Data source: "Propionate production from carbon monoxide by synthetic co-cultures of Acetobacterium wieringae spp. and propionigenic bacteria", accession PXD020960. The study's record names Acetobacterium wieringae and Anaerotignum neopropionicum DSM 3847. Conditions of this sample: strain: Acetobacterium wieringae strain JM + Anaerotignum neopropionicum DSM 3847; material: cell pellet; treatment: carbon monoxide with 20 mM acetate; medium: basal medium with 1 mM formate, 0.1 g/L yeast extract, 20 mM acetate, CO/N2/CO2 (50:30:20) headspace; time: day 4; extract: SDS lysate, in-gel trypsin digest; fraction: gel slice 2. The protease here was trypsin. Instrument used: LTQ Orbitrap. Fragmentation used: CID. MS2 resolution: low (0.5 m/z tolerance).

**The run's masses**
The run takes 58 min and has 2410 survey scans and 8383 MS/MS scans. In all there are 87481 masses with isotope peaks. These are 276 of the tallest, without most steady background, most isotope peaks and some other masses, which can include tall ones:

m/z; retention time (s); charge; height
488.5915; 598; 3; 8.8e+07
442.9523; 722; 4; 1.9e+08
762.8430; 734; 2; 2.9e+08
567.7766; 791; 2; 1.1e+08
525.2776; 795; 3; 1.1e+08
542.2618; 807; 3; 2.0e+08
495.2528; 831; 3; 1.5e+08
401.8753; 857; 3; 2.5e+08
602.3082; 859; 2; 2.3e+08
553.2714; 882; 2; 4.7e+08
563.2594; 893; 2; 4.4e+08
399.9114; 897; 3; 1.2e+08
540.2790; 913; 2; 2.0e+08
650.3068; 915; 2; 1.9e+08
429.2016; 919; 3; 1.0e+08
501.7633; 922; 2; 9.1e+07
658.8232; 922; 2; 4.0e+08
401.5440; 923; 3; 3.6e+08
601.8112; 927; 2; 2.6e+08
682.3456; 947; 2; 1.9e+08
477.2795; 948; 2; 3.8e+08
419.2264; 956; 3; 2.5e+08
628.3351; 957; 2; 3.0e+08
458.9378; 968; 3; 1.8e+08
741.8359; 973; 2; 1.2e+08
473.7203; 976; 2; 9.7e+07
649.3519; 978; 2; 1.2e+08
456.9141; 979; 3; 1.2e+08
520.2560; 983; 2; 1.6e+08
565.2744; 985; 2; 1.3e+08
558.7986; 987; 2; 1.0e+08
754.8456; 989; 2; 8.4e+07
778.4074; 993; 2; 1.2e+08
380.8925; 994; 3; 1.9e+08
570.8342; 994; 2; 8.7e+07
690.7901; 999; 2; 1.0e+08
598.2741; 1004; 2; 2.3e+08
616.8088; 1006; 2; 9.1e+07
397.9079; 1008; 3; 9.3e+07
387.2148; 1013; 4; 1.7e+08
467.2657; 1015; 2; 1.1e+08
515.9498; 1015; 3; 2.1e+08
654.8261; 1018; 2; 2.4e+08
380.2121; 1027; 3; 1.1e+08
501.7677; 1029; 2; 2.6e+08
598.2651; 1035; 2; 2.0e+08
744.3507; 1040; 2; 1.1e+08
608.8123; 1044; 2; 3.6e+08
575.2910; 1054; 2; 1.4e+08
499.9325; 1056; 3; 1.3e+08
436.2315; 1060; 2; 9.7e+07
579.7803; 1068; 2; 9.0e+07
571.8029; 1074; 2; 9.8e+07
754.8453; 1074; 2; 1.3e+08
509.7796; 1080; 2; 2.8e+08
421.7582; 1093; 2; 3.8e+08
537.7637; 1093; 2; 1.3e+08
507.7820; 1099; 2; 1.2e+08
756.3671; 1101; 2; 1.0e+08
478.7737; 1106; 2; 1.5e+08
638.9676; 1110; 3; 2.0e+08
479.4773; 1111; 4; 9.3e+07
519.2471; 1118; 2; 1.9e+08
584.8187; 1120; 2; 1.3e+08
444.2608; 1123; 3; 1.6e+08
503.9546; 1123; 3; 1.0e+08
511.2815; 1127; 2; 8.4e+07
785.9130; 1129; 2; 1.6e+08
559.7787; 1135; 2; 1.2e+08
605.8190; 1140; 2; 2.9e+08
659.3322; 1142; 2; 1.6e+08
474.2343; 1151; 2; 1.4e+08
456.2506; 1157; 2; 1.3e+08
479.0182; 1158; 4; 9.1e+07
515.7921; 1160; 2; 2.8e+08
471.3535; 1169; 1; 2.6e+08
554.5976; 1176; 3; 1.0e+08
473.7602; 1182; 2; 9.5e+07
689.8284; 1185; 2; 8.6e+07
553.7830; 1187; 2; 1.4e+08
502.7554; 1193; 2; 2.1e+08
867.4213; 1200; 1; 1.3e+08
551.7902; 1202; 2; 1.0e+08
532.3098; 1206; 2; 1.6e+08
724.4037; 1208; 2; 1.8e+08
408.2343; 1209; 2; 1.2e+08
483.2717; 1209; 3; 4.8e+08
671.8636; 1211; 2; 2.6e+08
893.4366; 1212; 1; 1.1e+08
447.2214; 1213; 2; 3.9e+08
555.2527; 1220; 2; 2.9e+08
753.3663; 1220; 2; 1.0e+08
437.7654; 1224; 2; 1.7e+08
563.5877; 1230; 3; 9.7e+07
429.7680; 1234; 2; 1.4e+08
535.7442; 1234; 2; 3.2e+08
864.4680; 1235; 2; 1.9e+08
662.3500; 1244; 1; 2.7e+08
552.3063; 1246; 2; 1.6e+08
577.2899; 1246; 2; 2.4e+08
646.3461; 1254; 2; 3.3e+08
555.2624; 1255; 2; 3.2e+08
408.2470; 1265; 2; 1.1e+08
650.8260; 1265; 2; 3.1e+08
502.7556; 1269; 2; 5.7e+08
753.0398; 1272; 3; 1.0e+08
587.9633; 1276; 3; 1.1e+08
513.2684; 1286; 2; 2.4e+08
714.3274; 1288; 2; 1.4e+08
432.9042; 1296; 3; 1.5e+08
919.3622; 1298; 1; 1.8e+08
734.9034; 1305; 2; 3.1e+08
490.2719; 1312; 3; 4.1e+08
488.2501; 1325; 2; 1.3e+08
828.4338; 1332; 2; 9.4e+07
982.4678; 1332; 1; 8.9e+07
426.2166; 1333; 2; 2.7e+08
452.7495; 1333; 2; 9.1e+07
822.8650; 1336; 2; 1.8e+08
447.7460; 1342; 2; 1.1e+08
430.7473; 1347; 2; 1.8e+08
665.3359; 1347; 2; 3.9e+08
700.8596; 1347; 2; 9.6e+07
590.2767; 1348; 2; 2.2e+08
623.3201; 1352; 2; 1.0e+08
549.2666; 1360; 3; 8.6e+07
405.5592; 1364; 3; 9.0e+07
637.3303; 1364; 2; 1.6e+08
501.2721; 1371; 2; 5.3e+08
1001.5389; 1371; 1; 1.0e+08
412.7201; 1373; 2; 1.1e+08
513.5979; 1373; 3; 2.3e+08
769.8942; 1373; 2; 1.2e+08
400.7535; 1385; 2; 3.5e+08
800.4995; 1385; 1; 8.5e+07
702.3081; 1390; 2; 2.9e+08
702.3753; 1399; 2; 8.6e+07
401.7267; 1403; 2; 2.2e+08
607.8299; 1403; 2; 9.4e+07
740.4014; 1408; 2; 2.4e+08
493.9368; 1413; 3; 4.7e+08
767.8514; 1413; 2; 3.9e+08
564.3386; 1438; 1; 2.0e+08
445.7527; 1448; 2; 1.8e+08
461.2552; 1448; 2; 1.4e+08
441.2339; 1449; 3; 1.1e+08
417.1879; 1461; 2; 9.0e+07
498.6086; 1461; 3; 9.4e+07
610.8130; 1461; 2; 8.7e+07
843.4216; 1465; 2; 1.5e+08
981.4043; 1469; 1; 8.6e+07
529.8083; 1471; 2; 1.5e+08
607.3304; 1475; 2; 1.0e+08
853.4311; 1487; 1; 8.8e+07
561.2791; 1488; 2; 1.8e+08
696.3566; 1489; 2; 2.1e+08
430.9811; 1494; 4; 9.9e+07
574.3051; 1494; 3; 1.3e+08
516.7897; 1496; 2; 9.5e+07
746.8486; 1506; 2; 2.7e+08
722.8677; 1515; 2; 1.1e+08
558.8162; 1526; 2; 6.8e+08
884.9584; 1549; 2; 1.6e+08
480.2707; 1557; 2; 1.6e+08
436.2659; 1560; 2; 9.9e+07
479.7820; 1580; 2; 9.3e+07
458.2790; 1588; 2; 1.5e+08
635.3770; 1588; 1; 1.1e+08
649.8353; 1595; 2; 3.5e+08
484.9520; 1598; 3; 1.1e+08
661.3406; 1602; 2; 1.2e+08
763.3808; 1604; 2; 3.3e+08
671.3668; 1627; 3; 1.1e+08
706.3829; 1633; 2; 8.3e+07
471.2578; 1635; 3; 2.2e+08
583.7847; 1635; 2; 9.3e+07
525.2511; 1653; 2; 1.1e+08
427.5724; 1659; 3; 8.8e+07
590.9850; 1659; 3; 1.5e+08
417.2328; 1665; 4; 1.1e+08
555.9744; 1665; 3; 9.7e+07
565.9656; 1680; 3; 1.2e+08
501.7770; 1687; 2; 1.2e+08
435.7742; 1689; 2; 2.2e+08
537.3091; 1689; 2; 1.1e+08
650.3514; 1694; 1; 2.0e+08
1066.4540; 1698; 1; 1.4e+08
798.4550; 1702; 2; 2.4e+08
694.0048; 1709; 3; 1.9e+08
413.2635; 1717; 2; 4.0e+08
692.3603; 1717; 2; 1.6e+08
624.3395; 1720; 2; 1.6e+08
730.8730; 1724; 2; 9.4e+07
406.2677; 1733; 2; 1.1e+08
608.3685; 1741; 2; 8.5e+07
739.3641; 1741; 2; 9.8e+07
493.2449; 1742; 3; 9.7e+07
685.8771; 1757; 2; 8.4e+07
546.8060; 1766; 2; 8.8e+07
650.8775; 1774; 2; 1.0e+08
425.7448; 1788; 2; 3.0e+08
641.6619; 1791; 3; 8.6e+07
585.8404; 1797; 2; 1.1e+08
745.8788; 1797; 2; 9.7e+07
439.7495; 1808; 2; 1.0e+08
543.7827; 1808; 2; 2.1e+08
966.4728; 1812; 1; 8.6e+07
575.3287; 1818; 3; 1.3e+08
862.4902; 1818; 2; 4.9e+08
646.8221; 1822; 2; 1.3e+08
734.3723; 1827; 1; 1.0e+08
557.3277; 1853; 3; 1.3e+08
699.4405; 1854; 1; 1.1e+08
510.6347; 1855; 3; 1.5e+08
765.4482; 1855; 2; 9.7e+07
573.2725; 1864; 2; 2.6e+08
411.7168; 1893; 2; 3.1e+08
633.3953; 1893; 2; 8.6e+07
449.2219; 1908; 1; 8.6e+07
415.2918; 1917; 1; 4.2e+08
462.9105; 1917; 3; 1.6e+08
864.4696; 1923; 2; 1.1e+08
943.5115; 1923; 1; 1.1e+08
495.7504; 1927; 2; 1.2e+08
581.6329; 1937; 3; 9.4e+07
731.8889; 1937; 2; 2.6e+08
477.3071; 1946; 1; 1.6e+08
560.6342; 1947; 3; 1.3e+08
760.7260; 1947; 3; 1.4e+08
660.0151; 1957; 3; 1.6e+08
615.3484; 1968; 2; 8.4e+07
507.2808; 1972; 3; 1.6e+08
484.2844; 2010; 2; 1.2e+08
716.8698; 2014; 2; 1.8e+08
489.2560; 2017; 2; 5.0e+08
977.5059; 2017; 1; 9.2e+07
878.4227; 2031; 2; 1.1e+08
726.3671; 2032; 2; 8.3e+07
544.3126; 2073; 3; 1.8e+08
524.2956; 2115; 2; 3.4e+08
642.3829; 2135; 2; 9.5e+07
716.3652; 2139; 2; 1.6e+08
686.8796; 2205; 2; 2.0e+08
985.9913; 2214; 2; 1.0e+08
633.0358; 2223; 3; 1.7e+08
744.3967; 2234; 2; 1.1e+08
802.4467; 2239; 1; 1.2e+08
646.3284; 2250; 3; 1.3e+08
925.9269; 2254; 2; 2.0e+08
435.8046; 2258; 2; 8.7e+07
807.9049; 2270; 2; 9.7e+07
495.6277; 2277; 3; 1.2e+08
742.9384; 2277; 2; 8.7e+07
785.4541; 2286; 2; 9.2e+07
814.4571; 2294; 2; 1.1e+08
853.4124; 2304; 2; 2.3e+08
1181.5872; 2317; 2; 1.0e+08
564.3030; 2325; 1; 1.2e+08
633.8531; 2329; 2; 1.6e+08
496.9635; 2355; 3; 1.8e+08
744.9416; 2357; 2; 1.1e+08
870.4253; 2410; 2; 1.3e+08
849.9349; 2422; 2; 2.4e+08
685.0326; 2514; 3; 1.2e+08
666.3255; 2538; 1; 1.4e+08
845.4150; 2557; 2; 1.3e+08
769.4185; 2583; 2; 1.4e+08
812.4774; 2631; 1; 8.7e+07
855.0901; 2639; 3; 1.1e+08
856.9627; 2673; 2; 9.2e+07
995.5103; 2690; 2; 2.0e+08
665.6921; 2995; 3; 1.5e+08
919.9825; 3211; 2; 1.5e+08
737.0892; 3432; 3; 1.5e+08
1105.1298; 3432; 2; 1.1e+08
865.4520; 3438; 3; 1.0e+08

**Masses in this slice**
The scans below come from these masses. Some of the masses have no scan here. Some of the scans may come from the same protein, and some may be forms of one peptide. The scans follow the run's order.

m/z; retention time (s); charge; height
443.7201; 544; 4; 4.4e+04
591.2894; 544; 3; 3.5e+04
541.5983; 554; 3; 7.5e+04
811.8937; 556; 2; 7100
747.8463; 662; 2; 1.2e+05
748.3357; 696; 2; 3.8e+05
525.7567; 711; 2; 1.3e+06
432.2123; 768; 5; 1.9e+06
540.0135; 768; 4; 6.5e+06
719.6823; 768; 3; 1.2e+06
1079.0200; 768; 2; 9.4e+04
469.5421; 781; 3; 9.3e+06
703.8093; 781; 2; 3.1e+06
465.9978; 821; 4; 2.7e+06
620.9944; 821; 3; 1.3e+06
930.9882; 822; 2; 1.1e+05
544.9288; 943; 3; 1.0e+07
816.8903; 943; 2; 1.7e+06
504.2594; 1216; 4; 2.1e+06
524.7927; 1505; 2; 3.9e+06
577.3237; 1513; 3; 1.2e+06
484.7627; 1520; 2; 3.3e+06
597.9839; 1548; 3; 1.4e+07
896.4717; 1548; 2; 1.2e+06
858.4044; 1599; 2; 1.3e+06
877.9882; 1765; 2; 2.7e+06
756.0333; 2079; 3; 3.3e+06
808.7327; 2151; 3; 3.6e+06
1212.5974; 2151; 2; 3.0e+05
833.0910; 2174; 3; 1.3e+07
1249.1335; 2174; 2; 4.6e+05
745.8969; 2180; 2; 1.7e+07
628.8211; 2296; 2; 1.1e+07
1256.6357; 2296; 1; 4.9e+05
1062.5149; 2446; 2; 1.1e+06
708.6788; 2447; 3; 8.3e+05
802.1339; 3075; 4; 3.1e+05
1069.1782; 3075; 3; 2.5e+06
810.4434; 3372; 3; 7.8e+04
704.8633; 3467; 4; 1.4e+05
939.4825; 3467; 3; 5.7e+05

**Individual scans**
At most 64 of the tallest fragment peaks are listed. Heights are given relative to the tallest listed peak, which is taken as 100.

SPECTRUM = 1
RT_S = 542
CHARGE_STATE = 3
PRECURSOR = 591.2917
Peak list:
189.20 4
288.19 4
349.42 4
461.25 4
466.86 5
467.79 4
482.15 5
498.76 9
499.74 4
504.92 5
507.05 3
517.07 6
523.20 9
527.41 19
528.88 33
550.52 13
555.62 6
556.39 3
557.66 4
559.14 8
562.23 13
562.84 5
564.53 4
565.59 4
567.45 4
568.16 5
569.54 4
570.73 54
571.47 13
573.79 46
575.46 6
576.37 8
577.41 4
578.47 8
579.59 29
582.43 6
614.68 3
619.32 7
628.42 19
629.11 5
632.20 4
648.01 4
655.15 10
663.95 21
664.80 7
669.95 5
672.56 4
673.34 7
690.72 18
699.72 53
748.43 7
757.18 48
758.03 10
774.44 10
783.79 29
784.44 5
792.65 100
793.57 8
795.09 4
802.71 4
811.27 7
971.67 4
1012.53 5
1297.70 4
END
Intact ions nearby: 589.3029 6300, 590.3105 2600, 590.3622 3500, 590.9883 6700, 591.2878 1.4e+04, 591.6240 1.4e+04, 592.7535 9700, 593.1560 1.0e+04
Explained peaks: 189.20 b(2), 288.19 y(2), 507.05 y(8)(2+), 527.41 y(4)-H2O or b(15)-H2O(3+), 528.88 y(14)(3+), 550.52 b(11)(2+), 570.73 y(9)(2+), 628.42 y(10)(2+), 632.20 b(7), 663.95 y(11)(2+), 673.34 y(5), 690.72 y(12)-H2O(2+) or y(12)-NH3(2+), 699.72 y(12)(2+), 757.18 y(13)(2+), 774.44 y(6), 783.79 y(14)-H2O(2+) or y(14)-NH3(2+), 792.65 y(14)(2+), 1012.53 y(8)
Putative peptide: STADAADKTHTQEQIR (confidence 99%)
From: Alanine racemase (alr, A0ABY6HI01)

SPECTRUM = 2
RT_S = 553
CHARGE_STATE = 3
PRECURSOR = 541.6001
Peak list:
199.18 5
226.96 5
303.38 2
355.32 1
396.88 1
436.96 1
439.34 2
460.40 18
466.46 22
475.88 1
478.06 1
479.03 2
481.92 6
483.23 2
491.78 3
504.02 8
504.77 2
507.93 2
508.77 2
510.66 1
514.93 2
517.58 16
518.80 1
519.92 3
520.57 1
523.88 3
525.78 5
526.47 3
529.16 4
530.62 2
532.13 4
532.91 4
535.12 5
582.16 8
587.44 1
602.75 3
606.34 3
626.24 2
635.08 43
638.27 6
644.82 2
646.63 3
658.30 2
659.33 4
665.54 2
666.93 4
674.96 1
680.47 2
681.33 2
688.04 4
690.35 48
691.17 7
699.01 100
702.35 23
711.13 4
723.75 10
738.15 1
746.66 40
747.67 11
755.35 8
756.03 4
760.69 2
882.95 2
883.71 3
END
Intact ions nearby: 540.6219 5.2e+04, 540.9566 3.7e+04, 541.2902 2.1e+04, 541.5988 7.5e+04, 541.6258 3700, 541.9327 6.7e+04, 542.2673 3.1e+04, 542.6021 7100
Explained peaks: 199.18 a(2), 460.40 y(13)-H2O(3+), 466.46 y(13)(3+) or b(9)(2+), 606.34 y(11)(2+), 635.08 y(12)(2+), 699.01 y(13)(2+), 702.35 a(7), 755.35 y(14)(2+)
Putative peptide: ILQGM[Oxidation]NGTTSEGDRK (confidence 99%)
From: Flagellin N-terminal domain-containing protein (FXB42_08720, A0A5D0WQ52)

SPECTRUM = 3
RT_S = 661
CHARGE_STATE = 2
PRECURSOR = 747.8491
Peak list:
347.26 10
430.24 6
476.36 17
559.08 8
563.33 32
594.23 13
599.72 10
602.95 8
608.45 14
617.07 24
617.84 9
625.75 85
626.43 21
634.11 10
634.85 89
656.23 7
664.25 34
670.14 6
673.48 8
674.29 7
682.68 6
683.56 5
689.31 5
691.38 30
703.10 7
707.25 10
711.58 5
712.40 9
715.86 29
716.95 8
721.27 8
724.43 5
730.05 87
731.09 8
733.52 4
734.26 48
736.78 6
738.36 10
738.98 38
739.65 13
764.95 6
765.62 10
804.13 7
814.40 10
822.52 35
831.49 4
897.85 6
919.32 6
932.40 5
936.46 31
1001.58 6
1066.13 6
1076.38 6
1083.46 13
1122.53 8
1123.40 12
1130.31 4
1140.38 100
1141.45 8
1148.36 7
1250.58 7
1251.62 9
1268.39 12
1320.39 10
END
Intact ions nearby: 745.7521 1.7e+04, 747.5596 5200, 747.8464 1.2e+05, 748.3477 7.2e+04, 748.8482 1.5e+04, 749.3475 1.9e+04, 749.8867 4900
Explained peaks: 347.26 y(3), 476.36 y(4), 559.08 b(5), 563.33 y(5), 634.85 y(12)(2+), 656.23 b(6)-NH3, 664.25 y(6), 673.48 b(6), 691.38 y(13)(2+), 712.40 b(7)-H2O, 738.98 p-H2O(2+), 814.40 b(8)-NH3, 822.52 y(8), 831.49 b(8), 919.32 y(9)-NH3, 932.40 b(9), 936.46 y(9), 1001.58 b(10)-H2O, 1083.46 y(10), 1122.53 y(11)-H2O, 1123.40 y(11)-NH3, 1140.38 y(11), 1141.45 y(11) isotope, 1148.36 b(11), 1250.58 y(12)-H2O, 1251.62 y(12)-NH3, 1268.39 y(12), 1320.39 b(13)
Putative peptide: ILQGM[Oxidation]NGTTSEGDR (confidence 99%)
From: Flagellin N-terminal domain-containing protein (FXB42_08720, A0A5D0WQ52)

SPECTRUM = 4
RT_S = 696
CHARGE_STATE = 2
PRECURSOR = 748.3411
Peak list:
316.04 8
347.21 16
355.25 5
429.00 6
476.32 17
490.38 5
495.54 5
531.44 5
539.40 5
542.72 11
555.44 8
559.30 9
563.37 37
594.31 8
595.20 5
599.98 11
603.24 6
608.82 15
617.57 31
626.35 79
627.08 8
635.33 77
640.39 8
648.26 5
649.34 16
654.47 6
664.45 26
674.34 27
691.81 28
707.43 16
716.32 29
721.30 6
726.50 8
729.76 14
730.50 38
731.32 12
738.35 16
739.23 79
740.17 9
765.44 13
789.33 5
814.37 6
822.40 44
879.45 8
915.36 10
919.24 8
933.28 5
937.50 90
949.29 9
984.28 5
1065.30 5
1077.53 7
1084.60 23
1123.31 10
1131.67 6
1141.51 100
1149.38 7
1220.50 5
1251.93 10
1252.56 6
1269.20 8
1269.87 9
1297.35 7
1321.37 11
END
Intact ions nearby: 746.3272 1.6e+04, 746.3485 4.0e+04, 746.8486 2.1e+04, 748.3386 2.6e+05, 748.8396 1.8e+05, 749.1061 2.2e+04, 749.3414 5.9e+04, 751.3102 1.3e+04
Against scan 3, this peptide measures about 0.98 Da heavier. Shared peaks include scan 3's b(5), y(3), y(4), y(5), y(6), y(8), y(12)(2+) and y(13)(2+).
Explained peaks: 347.21 y(3), 355.25 b(3), 476.32 y(4), 531.44 a(5), 542.72 y(10)(2+), 559.30 b(5), 563.37 y(5), 626.35 y(12)-H2O(2+), 635.33 y(12)(2+), 664.45 y(6), 674.34 b(6), 691.81 y(13)(2+), 739.23 p-H2O(2+), 765.44 y(7), 814.37 b(8)-H2O, 822.40 y(8), 937.50 y(9), 1084.60 y(10), 1131.67 b(11)-H2O, 1141.51 y(11), 1252.56 y(12)-NH3
Putative peptide: ILQGM[Oxidation]N[Deamidated]GTTSEGDR (confidence 99%)
From: Flagellin N-terminal domain-containing protein (FXB42_08720, A0A5D0WQ52)

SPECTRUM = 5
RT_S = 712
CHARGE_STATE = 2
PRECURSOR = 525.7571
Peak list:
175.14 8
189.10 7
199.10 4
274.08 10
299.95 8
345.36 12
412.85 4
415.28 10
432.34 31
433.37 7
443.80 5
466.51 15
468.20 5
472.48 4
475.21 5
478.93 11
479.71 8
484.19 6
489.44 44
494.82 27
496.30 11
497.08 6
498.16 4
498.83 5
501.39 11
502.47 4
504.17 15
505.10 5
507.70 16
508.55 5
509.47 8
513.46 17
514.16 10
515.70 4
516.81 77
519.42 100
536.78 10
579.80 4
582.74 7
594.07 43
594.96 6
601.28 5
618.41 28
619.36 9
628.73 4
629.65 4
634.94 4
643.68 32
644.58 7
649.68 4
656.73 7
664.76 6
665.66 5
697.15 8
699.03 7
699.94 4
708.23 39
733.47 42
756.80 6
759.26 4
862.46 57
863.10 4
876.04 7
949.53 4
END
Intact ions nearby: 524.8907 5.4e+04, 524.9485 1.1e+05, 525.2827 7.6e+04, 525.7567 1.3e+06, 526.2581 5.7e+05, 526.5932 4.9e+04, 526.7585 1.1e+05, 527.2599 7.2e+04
Explained peaks: 175.14 y(1), 189.10 b(2), 345.36 y(3), 415.28 y(4)-NH3 or b(4)-H2O, 432.34 y(4), 466.51 y(9)-H2O(2+), 501.39 y(5)-H2O, 502.47 y(5)-H2O isotope, 516.81 p-H2O(2+), 519.42 y(5), 601.28 b(6)-H2O, 618.41 y(6), 619.36 b(6), 733.47 y(7), 862.46 y(8), 949.53 y(9)
Putative peptide: TSEDVSSAVR (confidence 99%)
From: Flagellin N-terminal domain-containing protein (FXB42_08720, A0A5D0WQ52)

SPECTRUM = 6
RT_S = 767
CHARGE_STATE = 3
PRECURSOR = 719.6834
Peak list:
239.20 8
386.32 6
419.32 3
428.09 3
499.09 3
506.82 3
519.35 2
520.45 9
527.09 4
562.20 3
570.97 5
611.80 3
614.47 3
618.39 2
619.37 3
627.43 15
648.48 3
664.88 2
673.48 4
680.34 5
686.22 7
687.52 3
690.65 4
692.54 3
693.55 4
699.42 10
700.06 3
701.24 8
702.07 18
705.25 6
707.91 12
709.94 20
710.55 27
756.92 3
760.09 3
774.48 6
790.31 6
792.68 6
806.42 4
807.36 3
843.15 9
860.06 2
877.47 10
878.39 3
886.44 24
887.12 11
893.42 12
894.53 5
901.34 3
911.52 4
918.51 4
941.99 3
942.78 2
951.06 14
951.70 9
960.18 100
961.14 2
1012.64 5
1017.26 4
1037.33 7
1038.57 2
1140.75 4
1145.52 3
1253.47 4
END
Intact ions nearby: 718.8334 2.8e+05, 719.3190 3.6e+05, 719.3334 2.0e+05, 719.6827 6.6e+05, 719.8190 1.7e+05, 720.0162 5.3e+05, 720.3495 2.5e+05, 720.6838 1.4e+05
Relative to scan 1, the neutral mass is about 385.18 Da heavier. The peaks in common include scan 1's y(5), y(6), y(8), y(9)(2+), y(12)(2+), y(13)(2+) and y(14)(2+).
Explained peaks: 239.20 b(2), 386.32 b(3), 570.97 y(9)(2+), 627.43 b(6)-H2O, 673.48 y(5), 692.54 b(13)(2+), 699.42 y(12)(2+), 756.92 y(13)(2+), 774.48 y(6), 792.68 y(14)(2+), 843.15 y(15)(2+), 877.47 y(16)-H2O(2+), 886.44 y(16)(2+), 893.42 y(7)-H2O, 911.52 y(7), 951.06 y(17)-H2O(2+), 960.18 y(17)(2+), 1012.64 y(8), 1140.75 y(9), 1145.52 b(11)
Putative peptide: THFSTADAADKTHTQEQIR (confidence 99%)
From: Alanine racemase (alr, A0ABY6HI01)

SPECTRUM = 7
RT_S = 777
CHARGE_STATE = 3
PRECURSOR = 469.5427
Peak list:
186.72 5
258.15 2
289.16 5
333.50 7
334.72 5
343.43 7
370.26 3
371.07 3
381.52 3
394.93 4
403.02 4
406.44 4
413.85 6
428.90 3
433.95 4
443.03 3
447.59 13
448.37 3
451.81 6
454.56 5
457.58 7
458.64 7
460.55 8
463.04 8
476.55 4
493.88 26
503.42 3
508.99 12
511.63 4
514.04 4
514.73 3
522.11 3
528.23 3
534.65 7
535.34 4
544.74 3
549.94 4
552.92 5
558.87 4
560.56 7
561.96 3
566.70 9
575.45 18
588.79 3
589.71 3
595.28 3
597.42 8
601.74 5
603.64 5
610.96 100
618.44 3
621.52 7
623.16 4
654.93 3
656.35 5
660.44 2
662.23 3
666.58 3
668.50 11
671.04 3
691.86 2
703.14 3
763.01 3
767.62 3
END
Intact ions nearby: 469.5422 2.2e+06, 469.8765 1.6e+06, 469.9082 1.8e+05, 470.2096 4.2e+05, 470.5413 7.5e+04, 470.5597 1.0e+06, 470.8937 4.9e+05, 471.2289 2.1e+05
Explained peaks: 258.15 b(3), 493.88 y(9)(2+), 535.34 y(4), 566.70 y(10)-NH3(2+) or y(10)-H2O(2+), 575.45 y(10)(2+), 610.96 y(11)(2+), 668.50 y(12)(2+)
Putative peptide: ADAYGHGSLEC[Carbamidomethyl]AR (confidence 95%)
From: Alanine racemase (alr, A0ABY6HI01)

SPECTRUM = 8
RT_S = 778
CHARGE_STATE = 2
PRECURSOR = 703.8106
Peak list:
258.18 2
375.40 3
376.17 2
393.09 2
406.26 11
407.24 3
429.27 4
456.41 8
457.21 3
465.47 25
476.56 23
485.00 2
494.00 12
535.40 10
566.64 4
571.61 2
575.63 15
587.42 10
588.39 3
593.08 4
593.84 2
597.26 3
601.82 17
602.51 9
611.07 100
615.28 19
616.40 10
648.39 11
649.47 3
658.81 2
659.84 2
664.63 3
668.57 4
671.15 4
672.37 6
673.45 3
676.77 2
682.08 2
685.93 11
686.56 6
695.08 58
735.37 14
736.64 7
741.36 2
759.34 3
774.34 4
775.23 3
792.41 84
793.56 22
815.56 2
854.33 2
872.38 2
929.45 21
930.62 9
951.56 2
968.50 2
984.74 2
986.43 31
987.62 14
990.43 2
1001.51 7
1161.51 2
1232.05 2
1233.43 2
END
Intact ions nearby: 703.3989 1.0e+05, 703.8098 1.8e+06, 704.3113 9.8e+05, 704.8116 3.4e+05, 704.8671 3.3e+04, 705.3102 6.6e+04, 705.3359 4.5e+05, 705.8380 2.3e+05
The same neutral mass as scan 7, in a different charge state and at about the same time. The peaks in common include that scan's b(3), y(4), y(9)(2+), y(10)(2+), y(11)(2+) and y(12)(2+).
Explained peaks: 258.18 b(3), 406.26 y(3), 407.24 y(3) isotope, 456.41 y(8)-H2O(2+), 465.47 y(8)(2+), 494.00 y(9)(2+), 535.40 y(4), 575.63 y(10)(2+), 597.26 b(6)-H2O, 601.82 y(11)-H2O(2+), 611.07 y(11)(2+), 615.28 b(6), 616.40 b(6) isotope, 648.39 y(5), 649.47 y(5) isotope, 668.57 y(12)(2+), 672.37 b(7), 673.45 b(7) isotope, 695.08 p-H2O(2+), 735.37 y(6), 741.36 b(8)-H2O, 759.34 b(8), 774.34 y(7)-H2O, 792.41 y(7), 793.56 y(7) isotope, 854.33 b(9)-H2O, 872.38 b(9), 929.45 y(8), 930.62 y(8) isotope, 968.50 y(9)-H2O, 986.43 y(9), 987.62 y(9) isotope, 1001.51 b(10), 1161.51 b(11)
Putative peptide: ADAYGHGSLEC[Carbamidomethyl]AR (confidence 99%)
From: Alanine racemase (alr, A0ABY6HI01)

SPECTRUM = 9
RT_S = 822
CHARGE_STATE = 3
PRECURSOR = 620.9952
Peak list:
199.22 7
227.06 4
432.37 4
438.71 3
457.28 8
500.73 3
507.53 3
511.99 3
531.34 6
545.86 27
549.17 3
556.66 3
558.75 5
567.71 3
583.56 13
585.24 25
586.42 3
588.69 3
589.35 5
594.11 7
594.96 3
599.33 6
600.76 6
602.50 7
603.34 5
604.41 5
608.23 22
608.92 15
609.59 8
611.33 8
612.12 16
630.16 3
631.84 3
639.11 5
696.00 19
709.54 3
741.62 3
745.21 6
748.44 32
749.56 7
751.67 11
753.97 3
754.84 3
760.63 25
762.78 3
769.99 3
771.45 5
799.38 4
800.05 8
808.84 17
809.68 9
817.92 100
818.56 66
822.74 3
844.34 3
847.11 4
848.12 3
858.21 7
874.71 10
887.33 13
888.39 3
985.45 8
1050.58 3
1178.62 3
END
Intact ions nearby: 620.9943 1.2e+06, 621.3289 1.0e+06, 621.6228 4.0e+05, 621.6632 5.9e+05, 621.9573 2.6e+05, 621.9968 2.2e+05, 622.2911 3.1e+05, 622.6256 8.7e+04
Explained peaks: 199.22 a(2), 227.06 b(2), 438.71 y(9)(2+), 457.28 y(5), 545.86 y(15)(3+), 583.56 y(16)(3+), 585.24 y(7), 586.42 y(7) isotope, 599.33 b(5), 631.84 y(12)(2+), 696.00 y(13)(2+), 748.44 y(8), 749.56 y(8) isotope, 751.67 b(13)(2+) or y(14)-H2O(2+), 760.63 y(14)(2+), 808.84 y(15)-H2O(2+), 817.92 y(15)(2+), 874.71 y(16)(2+), 985.45 b(8)
Putative peptide: LIDEKEQEKYGAPAAAK (confidence 99%)
From: Fructose-specific PTS transporter subunit EIIC (LNN31_01690, A0ABY6HIB0)

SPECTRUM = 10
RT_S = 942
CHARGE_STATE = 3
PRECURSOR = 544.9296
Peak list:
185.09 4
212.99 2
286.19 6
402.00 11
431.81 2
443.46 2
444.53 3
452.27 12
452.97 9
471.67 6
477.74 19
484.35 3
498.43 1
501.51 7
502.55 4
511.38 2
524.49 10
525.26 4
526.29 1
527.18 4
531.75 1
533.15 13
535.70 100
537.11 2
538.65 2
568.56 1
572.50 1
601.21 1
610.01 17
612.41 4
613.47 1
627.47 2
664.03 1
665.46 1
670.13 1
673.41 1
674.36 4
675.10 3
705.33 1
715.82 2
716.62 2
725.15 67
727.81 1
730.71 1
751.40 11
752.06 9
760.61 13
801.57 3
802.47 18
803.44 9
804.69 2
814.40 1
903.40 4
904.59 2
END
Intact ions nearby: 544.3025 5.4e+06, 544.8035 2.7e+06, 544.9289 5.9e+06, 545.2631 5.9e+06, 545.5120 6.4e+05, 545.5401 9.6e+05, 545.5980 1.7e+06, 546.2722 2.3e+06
Explained peaks: 185.09 b(2), 286.19 b(3), 471.67 y(9)(2+), 477.74 y(13)-H2O(3+), 484.35 y(4), 610.01 y(11)(2+), 612.41 y(6), 613.47 y(6) isotope, 715.82 y(13)-H2O(2+), 725.15 y(13)(2+), 751.40 y(14)-H2O(2+), 760.61 y(14)(2+), 802.47 b(7)-NH3, 803.44 b(7)-NH3 isotope
Putative peptide: IATEFEKSDGAYSSK (confidence 99%)
From: Flagellin N-terminal domain-containing protein (FXB42_08720, A0A5D0WQ52)

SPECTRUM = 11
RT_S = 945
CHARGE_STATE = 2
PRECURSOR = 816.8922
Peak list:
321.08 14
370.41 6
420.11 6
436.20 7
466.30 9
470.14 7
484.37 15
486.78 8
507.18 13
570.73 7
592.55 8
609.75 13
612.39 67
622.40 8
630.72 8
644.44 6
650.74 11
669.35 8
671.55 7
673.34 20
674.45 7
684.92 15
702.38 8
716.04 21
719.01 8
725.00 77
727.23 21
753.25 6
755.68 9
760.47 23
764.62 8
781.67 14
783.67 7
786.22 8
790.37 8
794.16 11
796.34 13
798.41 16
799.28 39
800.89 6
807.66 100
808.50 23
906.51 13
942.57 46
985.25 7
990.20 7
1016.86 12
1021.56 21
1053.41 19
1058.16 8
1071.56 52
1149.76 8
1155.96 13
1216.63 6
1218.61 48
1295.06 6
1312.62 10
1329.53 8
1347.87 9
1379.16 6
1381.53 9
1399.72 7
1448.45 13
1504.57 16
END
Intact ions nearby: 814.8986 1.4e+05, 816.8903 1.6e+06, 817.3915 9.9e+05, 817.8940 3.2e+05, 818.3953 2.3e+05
The same neutral mass as scan 10, at another charge and at about the same time. Recurring here: scan 10's y(4), y(6), y(11)(2+), y(13)(2+) and y(14)(2+).
Explained peaks: 321.08 y(3), 466.30 y(4)-H2O, 484.37 y(4), 609.75 y(11)(2+), 612.39 y(6), 673.34 b(6)-H2O, 716.04 y(13)-H2O(2+), 725.00 y(13)(2+), 727.23 y(7), 760.47 y(14)(2+), 796.34 y(8)-H2O, 807.66 p-H2O(2+), 906.51 b(8), 942.57 y(9), 1021.56 b(9), 1071.56 y(10), 1149.76 b(11), 1218.61 y(11), 1312.62 b(12), 1329.53 y(12)-H2O, 1399.72 b(13)
Putative peptide: IATEFEKSDGAYSSK (confidence 99%)
From: Flagellin N-terminal domain-containing protein (FXB42_08720, A0A5D0WQ52)

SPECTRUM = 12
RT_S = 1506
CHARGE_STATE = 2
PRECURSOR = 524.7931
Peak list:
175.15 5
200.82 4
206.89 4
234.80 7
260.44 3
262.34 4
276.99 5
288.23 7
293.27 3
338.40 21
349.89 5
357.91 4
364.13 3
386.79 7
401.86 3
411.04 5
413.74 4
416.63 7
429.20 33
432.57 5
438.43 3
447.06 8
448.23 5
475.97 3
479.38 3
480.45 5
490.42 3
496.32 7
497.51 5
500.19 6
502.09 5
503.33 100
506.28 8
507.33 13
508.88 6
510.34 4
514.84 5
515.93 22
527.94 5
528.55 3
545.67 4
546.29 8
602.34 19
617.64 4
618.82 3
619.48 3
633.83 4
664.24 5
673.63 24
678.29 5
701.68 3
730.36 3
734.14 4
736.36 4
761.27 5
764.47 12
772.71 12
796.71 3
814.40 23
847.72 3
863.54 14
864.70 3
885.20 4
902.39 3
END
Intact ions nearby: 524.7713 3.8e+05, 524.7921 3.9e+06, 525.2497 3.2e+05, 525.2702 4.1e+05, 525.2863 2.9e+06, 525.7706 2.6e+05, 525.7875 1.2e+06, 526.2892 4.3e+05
Explained peaks: 175.15 y(1), 288.23 y(2), 429.20 b(4)-H2O, 447.06 b(4), 503.33 y(4), 515.93 p-H2O(2+), 546.29 b(5), 602.34 y(5), 673.63 y(6), 761.27 b(7), 772.71 y(7)
Putative peptide: EFVAVSQLR (confidence 99%)
From: AAA family ATPase (FXB42_03705, A0A5D0WU39)

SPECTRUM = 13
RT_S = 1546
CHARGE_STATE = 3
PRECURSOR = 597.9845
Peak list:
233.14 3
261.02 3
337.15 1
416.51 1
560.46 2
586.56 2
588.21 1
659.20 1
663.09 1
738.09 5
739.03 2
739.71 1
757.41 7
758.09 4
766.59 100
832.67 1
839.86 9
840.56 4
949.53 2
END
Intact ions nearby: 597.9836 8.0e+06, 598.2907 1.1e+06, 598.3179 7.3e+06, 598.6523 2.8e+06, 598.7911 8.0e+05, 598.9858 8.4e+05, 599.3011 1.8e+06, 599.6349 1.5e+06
Explained peaks: 233.14 a(2), 560.46 y(16)(3+), 588.21 y(6), 738.09 y(14)(2+), 766.59 y(15)(2+) or b(14)(2+), 839.86 y(16)(2+)
Putative peptide: LFGGTNNQKPFEVVGGK (confidence 99%)
From: Flagellin N-terminal domain-containing protein (FXB42_08720, A0A5D0WQ52)

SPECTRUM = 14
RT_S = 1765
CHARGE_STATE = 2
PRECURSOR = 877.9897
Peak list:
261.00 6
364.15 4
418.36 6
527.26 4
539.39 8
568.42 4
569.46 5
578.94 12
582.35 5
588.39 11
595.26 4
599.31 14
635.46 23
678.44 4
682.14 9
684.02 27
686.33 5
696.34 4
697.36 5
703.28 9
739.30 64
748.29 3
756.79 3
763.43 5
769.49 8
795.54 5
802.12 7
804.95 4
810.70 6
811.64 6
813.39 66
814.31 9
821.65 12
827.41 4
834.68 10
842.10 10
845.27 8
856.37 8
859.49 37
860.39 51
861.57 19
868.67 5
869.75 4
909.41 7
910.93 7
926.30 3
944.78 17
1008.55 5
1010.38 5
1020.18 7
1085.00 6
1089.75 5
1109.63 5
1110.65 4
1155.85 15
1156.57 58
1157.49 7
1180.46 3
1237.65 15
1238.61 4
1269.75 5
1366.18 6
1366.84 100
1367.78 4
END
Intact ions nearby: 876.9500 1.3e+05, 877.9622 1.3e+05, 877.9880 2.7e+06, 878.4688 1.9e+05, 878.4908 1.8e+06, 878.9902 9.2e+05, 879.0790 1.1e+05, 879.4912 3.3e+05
Explained peaks: 568.42 y(5), 697.36 y(6), 827.41 b(9)-H2O, 845.27 b(9), 909.41 y(8), 944.78 b(10), 1008.55 y(9), 1109.63 y(10), 1110.65 y(10) isotope, 1237.65 y(12), 1238.61 y(12) isotope
Putative peptide: GFQALGATVVIEHGQVK as its M+1 isotope (confidence 75%)
From: UDP-N-acetylglucosamine 1-carboxyvinyltransferase (murA, A0ABY6HCW1), if the peptide is right

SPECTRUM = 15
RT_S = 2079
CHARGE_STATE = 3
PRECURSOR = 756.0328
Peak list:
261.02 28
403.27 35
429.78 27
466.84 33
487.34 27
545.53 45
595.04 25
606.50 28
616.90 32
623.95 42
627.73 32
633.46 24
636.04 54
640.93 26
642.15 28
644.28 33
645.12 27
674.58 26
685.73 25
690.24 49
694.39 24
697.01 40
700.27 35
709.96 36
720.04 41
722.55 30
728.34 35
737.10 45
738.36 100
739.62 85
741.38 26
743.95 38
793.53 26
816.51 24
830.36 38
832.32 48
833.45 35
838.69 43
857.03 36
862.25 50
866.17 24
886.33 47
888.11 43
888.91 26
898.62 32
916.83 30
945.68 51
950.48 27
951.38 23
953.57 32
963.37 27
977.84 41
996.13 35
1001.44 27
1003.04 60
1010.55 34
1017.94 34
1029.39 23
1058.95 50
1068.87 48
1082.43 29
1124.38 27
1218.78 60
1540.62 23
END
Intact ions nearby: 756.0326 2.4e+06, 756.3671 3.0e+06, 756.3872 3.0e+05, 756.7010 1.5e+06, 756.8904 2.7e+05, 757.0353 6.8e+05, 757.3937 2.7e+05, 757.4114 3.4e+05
Explained peaks: none made
Putative peptide: no reliable match

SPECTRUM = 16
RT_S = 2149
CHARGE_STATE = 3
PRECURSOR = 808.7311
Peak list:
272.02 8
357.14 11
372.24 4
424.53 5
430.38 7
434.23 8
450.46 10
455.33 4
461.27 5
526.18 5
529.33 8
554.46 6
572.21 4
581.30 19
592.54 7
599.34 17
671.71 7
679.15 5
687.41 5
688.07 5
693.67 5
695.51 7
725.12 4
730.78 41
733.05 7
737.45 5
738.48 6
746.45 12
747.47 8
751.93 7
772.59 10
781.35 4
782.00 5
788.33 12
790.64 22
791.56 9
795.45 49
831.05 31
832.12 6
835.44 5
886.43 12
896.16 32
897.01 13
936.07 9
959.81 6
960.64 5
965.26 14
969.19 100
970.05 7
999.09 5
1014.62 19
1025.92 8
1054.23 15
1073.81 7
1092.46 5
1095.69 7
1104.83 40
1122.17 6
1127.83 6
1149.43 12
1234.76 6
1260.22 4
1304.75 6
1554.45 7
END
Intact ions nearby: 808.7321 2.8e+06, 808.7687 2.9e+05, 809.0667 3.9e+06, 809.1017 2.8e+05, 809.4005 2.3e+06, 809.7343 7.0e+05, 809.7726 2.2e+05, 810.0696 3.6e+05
Explained peaks: 357.14 b(4)-H2O, 461.27 y(8)(2+), 554.46 y(15)(3+), 687.41 y(12)(2+), 730.78 y(20)-H2O(3+), 746.45 b(7)-H2O, 751.93 y(13)(2+), 795.45 y(14)(2+), 831.05 y(15)(2+), 835.44 b(8), 886.43 y(16)-H2O(2+), 969.19 y(17)(2+), 1025.92 y(18)(2+), 1054.23 y(19)(2+), 1095.69 y(20)-H2O(2+), 1104.83 y(20)(2+)
Putative peptide: SETGLFEASEPIIEEKPFGSEK (confidence 90%)
From: Uncharacterized protein (FXB42_04955, A0A5D0WTX3)

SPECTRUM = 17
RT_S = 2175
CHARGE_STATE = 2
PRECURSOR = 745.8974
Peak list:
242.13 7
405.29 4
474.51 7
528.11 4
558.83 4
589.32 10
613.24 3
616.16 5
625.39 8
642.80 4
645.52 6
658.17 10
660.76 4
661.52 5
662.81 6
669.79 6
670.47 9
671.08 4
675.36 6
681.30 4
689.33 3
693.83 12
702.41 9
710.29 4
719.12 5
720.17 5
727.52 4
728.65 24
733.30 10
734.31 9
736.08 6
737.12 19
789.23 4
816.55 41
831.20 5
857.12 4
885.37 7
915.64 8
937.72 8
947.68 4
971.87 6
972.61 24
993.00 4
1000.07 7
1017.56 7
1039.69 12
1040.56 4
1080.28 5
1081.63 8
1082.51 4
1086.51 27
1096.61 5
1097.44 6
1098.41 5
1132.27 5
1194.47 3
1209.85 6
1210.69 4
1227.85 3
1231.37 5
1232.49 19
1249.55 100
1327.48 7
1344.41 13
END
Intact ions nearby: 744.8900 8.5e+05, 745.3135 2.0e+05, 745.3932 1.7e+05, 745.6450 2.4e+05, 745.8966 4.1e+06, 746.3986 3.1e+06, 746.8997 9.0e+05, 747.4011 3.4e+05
Explained peaks: 242.13 b(2), 405.29 b(3), 589.32 y(5), 625.39 y(11)(2+), 658.17 b(6)-NH3, 675.36 b(6), 689.33 y(12)(2+), 702.41 y(6), 737.12 p-H2O(2+), 789.23 b(7), 816.55 y(7), 885.37 b(8)-NH3, 915.64 y(8), 972.61 y(9), 1017.56 b(9), 1086.51 y(10), 1232.49 y(11)-NH3, 1249.55 y(11), 1344.41 b(12)
Putative peptide: LQYNGVNLDDLVK (confidence 99%)
From: Flagellin N-terminal domain-containing protein (FXB42_08720, A0A5D0WQ52)

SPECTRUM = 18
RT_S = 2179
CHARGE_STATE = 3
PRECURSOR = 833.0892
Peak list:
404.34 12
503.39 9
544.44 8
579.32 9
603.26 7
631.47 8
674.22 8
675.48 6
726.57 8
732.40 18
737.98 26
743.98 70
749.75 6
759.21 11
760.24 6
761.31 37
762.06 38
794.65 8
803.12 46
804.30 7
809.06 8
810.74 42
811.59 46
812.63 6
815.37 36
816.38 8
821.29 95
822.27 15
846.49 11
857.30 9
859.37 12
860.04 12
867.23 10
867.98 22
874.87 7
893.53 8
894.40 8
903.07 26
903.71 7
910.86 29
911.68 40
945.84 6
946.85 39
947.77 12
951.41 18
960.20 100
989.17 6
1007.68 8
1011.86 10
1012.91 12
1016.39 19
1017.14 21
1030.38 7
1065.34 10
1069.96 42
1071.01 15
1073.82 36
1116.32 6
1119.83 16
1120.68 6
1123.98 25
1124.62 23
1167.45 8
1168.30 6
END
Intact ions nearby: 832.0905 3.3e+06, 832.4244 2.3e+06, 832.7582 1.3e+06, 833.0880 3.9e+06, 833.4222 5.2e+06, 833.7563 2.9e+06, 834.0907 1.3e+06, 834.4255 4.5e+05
Explained peaks: 404.34 y(4), 503.39 y(5), 544.44 y(10)(2+), 579.32 b(5), 631.47 y(6), 732.40 y(7), 803.12 y(15)(2+), 846.49 y(8), 859.37 y(16)(2+), 893.53 b(8), 903.07 y(17)(2+), 960.20 y(18)(2+), 989.17 b(18)-H2O(2+), 1007.68 y(19)-H2O(2+), 1016.39 y(19)(2+), 1073.82 y(20)(2+), 1123.98 y(21)(2+), 1167.45 y(22)(2+)
Putative peptide: YSTNLNSLSSDLDKLNTQVATGR (confidence 99%)
From: Flagellin N-terminal domain-containing protein (FXB42_08720, A0A5D0WQ52)

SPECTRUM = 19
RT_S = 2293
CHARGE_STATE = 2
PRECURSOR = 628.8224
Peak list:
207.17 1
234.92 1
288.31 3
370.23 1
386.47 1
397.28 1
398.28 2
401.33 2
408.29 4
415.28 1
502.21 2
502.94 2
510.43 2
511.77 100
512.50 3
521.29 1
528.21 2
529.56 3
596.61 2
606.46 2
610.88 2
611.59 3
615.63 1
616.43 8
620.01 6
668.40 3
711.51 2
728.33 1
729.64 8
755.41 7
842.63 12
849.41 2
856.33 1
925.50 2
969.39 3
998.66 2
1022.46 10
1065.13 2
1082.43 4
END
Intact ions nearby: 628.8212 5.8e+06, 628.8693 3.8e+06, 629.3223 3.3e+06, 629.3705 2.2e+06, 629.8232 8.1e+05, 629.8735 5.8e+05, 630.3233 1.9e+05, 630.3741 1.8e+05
Explained peaks: 408.29 y(4), 502.21 b(5), 511.77 y(10)(2+), 620.01 p-H2O(2+), 668.40 y(6), 755.41 y(7), 849.41 b(8), 1022.46 y(10), 1082.43 a(11)
Putative peptide: SFPGLSFIGM[Oxidation]GK (confidence 99%)
From: Flagellin N-terminal domain-containing protein (FXB42_08720, A0A5D0WQ52)

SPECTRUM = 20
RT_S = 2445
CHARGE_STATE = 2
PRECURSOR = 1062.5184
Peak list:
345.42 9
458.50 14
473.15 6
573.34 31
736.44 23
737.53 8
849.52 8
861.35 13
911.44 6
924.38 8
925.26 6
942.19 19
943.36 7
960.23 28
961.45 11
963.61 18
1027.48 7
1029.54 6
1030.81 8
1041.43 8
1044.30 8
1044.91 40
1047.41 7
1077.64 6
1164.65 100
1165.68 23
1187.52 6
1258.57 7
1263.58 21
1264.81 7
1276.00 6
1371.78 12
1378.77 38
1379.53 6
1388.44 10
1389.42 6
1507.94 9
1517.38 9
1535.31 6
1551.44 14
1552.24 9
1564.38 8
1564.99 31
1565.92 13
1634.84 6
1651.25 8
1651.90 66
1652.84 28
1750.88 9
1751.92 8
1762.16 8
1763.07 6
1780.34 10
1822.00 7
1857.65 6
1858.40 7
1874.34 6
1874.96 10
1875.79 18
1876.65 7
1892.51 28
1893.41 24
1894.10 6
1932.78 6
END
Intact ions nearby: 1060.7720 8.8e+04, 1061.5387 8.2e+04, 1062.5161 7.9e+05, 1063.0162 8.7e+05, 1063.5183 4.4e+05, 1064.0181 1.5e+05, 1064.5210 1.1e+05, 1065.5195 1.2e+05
Explained peaks: 345.42 y(3), 458.50 y(4), 473.15 b(5), 573.34 y(5), 736.44 y(6), 737.53 y(6) isotope, 849.52 y(7), 861.35 b(9), 911.44 y(17)(2+), 960.23 b(10), 963.61 y(8), 1029.54 b(11)-H2O, 1047.41 b(11), 1077.64 y(9), 1164.65 y(10), 1165.68 y(10) isotope, 1258.57 b(13)-NH3, 1263.58 y(11), 1371.78 b(14)-NH3, 1378.77 y(12), 1388.44 b(14), 1389.42 b(14) isotope, 1507.94 y(13), 1564.99 y(14), 1565.92 y(14) isotope, 1634.84 y(15)-NH3, 1651.90 y(15), 1652.84 y(15) isotope, 1750.88 y(16), 1822.00 y(17), 1874.96 b(18)-H2O, 1875.79 b(18)-NH3, 1876.65 b(18)-NH3 isotope, 1932.78 b(19)-NH3
Putative peptide: NSTAVSGEDVSNNLYDLLGR (confidence 99%)
From: Flagellin N-terminal domain-containing protein (FXB42_08720, A0A5D0WQ52)

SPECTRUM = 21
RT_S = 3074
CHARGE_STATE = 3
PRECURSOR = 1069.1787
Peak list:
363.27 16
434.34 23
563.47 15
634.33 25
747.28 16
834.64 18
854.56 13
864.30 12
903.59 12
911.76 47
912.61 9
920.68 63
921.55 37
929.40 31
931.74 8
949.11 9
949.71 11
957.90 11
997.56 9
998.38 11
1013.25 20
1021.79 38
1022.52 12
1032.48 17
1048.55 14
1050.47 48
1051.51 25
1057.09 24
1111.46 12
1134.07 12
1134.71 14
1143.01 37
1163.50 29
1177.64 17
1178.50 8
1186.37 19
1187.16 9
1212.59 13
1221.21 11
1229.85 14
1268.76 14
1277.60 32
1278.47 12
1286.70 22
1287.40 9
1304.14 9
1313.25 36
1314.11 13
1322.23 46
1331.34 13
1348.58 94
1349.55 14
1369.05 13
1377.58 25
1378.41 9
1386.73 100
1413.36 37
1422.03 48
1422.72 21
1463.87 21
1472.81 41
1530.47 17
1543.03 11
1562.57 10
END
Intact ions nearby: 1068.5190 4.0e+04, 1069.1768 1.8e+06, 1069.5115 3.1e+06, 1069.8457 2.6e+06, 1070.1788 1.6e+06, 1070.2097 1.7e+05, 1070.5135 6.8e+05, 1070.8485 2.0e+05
Explained peaks: 363.27 y(3), 434.34 y(4), 563.47 y(5), 634.33 y(6), 747.28 y(7), 834.64 y(8), 920.68 b(17)-H2O(2+), 929.40 b(17)(2+), 957.90 b(18)(2+), 997.56 y(19)(2+), 998.38 b(9), 1021.79 b(19)(2+), 1032.48 y(10)-H2O, 1050.47 y(10), 1051.51 y(10) isotope, 1111.46 b(10), 1134.07 b(21)-H2O(2+), 1143.01 b(21)(2+), 1163.50 y(11), 1212.59 b(11), 1221.21 b(23)-H2O(2+), 1277.60 b(24)-H2O(2+), 1286.70 b(24)(2+), 1313.25 b(25)-H2O(2+), 1322.23 b(25)(2+), 1348.58 y(13), 1349.55 y(13) isotope, 1377.58 b(26)-H2O(2+), 1386.73 b(26)(2+), 1413.36 b(27)-H2O(2+) or b(13), 1422.03 b(27)(2+), 1463.87 b(28)-H2O(2+), 1472.81 b(28)(2+), 1530.47 b(29)(2+), 1562.57 y(15)
Putative peptide: DNIQHADGFLTNSETTLGQIESSLAEATDK (confidence 99%)
From: Flagellin N-terminal domain-containing protein (FXB42_08720, A0A5D0WQ52)

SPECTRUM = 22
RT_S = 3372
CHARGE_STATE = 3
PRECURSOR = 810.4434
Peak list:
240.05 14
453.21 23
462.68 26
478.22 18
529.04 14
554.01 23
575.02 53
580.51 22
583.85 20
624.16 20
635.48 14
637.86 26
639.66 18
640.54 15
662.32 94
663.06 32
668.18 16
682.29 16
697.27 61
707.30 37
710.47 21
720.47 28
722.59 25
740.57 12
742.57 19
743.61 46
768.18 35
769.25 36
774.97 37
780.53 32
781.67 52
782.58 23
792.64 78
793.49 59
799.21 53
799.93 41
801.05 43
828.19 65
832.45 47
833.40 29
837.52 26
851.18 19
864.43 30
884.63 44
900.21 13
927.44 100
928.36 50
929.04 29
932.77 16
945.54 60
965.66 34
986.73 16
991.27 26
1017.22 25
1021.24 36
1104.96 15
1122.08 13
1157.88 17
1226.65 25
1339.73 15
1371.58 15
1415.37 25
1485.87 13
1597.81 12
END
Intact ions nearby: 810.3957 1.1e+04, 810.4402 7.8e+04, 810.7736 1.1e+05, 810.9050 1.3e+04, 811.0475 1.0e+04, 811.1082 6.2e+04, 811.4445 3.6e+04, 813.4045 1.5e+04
Explained peaks: 662.32 y(6), 743.61 y(14)(2+), 799.93 y(15)(2+) or b(14)(2+), 828.19 b(15)(2+), 832.45 y(8), 833.40 y(8) isotope, 884.63 b(16)(2+), 945.54 y(9), 1021.24 b(19)(2+), 1371.58 b(12), 1485.87 y(14), 1597.81 b(14)
Putative peptide: M[Oxidation]TLLENILSPQDLIGLSDAELK (confidence 90%)
From: 1-deoxy-D-xylulose-5-phosphate synthase (dxs_2, A0A1F2PKH3)

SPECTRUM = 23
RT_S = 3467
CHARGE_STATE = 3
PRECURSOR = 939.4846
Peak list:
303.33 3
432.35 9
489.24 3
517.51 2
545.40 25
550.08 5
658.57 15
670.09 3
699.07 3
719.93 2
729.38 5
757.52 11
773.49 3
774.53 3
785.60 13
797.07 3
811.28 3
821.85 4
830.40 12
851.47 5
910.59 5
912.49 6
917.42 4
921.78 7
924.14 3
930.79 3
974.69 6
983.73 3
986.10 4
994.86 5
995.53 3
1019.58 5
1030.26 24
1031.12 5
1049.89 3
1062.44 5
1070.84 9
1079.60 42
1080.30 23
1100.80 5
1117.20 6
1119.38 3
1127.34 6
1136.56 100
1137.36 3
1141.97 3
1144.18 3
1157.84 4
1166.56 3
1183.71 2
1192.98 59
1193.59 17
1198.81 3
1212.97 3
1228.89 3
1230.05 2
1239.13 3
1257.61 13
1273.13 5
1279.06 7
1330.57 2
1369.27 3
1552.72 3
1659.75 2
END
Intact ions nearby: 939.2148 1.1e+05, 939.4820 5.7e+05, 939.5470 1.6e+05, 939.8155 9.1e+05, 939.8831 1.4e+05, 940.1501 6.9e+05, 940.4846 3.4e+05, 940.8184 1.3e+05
Explained peaks: 303.33 y(2), 432.35 y(3), 489.24 b(4), 545.40 y(4), 658.57 y(5), 757.52 y(6), 830.40 b(15)(2+), 917.42 b(8), 986.10 b(18)-H2O(2+), 1030.26 b(19)(2+), 1070.84 y(9), 1079.60 b(20)(2+), 1136.56 b(21)(2+) or y(20)(2+), 1157.84 y(10), 1192.98 b(22)(2+), 1228.89 y(11), 1230.05 y(11) isotope, 1257.61 b(23)(2+), 1659.75 b(15)
Putative peptide: VM[Oxidation]IEGQDQNELTTIASELAVLIEQR (confidence 99%)
From: Phosphoglucosamine mutase (glmM, A0A5D0WKF5)

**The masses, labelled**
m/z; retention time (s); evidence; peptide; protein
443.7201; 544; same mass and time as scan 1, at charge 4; STADAADKTHTQEQIR; alr
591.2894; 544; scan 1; STADAADKTHTQEQIR; alr
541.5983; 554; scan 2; ILQGM[Oxidation]NGTTSEGDRK; Flagellin N-terminal domain-containing protein (A0A5D0WQ52)
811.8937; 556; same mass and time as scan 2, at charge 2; ILQGM[Oxidation]NGTTSEGDRK; Flagellin N-terminal domain-containing protein (A0A5D0WQ52)
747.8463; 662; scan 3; ILQGM[Oxidation]NGTTSEGDR; Flagellin N-terminal domain-containing protein (A0A5D0WQ52)
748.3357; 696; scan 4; ILQGM[Oxidation]N[Deamidated]GTTSEGDR; Flagellin N-terminal domain-containing protein (A0A5D0WQ52)
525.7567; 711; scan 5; TSEDVSSAVR; Flagellin N-terminal domain-containing protein (A0A5D0WQ52)
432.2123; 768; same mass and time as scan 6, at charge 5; THFSTADAADKTHTQEQIR; alr
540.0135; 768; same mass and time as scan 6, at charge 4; THFSTADAADKTHTQEQIR; alr
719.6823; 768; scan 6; THFSTADAADKTHTQEQIR; alr
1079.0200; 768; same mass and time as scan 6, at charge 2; THFSTADAADKTHTQEQIR; alr
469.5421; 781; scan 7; ADAYGHGSLEC[Carbamidomethyl]AR; alr
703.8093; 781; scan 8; ADAYGHGSLEC[Carbamidomethyl]AR; alr
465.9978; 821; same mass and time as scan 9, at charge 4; LIDEKEQEKYGAPAAAK; Fructose-specific PTS transporter subunit EIIC (A0ABY6HIB0)
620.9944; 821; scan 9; LIDEKEQEKYGAPAAAK; Fructose-specific PTS transporter subunit EIIC (A0ABY6HIB0)
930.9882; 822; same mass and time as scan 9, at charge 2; LIDEKEQEKYGAPAAAK; Fructose-specific PTS transporter subunit EIIC (A0ABY6HIB0)
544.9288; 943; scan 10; IATEFEKSDGAYSSK; Flagellin N-terminal domain-containing protein (A0A5D0WQ52)
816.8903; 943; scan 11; IATEFEKSDGAYSSK; Flagellin N-terminal domain-containing protein (A0A5D0WQ52)
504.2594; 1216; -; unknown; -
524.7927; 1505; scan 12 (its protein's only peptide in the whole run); EFVAVSQLR; AAA family ATPase (A0A5D0WU39) (rests on one peptide)
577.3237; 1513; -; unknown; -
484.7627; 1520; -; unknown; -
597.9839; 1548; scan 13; LFGGTNNQKPFEVVGGK; Flagellin N-terminal domain-containing protein (A0A5D0WQ52)
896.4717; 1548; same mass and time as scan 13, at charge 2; LFGGTNNQKPFEVVGGK; Flagellin N-terminal domain-containing protein (A0A5D0WQ52)
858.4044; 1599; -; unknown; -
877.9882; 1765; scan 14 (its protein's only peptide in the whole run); GFQALGATVVIEHGQVK as its M+1 isotope (uncertain); murA, if the peptide is right (rests on one peptide)
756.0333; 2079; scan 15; unknown; -
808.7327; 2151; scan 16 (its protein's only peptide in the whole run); SETGLFEASEPIIEEKPFGSEK; Uncharacterized protein (A0A5D0WTX3) (rests on one peptide)
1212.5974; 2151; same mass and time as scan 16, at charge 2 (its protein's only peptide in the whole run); SETGLFEASEPIIEEKPFGSEK; Uncharacterized protein (A0A5D0WTX3) (rests on one peptide)
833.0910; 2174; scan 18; YSTNLNSLSSDLDKLNTQVATGR; Flagellin N-terminal domain-containing protein (A0A5D0WQ52)
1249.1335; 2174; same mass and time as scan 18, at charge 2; YSTNLNSLSSDLDKLNTQVATGR; Flagellin N-terminal domain-containing protein (A0A5D0WQ52)
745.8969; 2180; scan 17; LQYNGVNLDDLVK; Flagellin N-terminal domain-containing protein (A0A5D0WQ52)
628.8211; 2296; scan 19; SFPGLSFIGM[Oxidation]GK; Flagellin N-terminal domain-containing protein (A0A5D0WQ52)
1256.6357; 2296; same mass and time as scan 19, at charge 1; SFPGLSFIGM[Oxidation]GK; Flagellin N-terminal domain-containing protein (A0A5D0WQ52)
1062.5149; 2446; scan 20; NSTAVSGEDVSNNLYDLLGR; Flagellin N-terminal domain-containing protein (A0A5D0WQ52)
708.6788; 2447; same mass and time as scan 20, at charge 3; NSTAVSGEDVSNNLYDLLGR; Flagellin N-terminal domain-containing protein (A0A5D0WQ52)
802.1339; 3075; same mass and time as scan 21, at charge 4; DNIQHADGFLTNSETTLGQIESSLAEATDK; Flagellin N-terminal domain-containing protein (A0A5D0WQ52)
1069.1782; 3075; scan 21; DNIQHADGFLTNSETTLGQIESSLAEATDK; Flagellin N-terminal domain-containing protein (A0A5D0WQ52)
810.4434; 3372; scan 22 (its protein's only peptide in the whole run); M[Oxidation]TLLENILSPQDLIGLSDAELK; 1-deoxy-D-xylulose-5-phosphate synthase (A0A1F2PKH3) (rests on one peptide)
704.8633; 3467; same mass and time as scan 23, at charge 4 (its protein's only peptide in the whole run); VM[Oxidation]IEGQDQNELTTIASELAVLIEQR; glmM (rests on one peptide)
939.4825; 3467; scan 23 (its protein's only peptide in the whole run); VM[Oxidation]IEGQDQNELTTIASELAVLIEQR; glmM (rests on one peptide)

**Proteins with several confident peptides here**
- Scans 1, 6, 7 and 8: 3 peptides of Alanine racemase (alr, A0ABY6HI01). These scans cover residues 41-53 and 166-184 of its 395 residues.
- Scans 2, 3, 4, 5, 10, 11, 13, 17, 18, 19, 20 and 21: 10 peptides of Flagellin N-terminal domain-containing protein (FXB42_08720, A0A5D0WQ52). These scans cover residues 12-34, 39-48, 64-108, 134-163 and 202-248 of its 338 residues.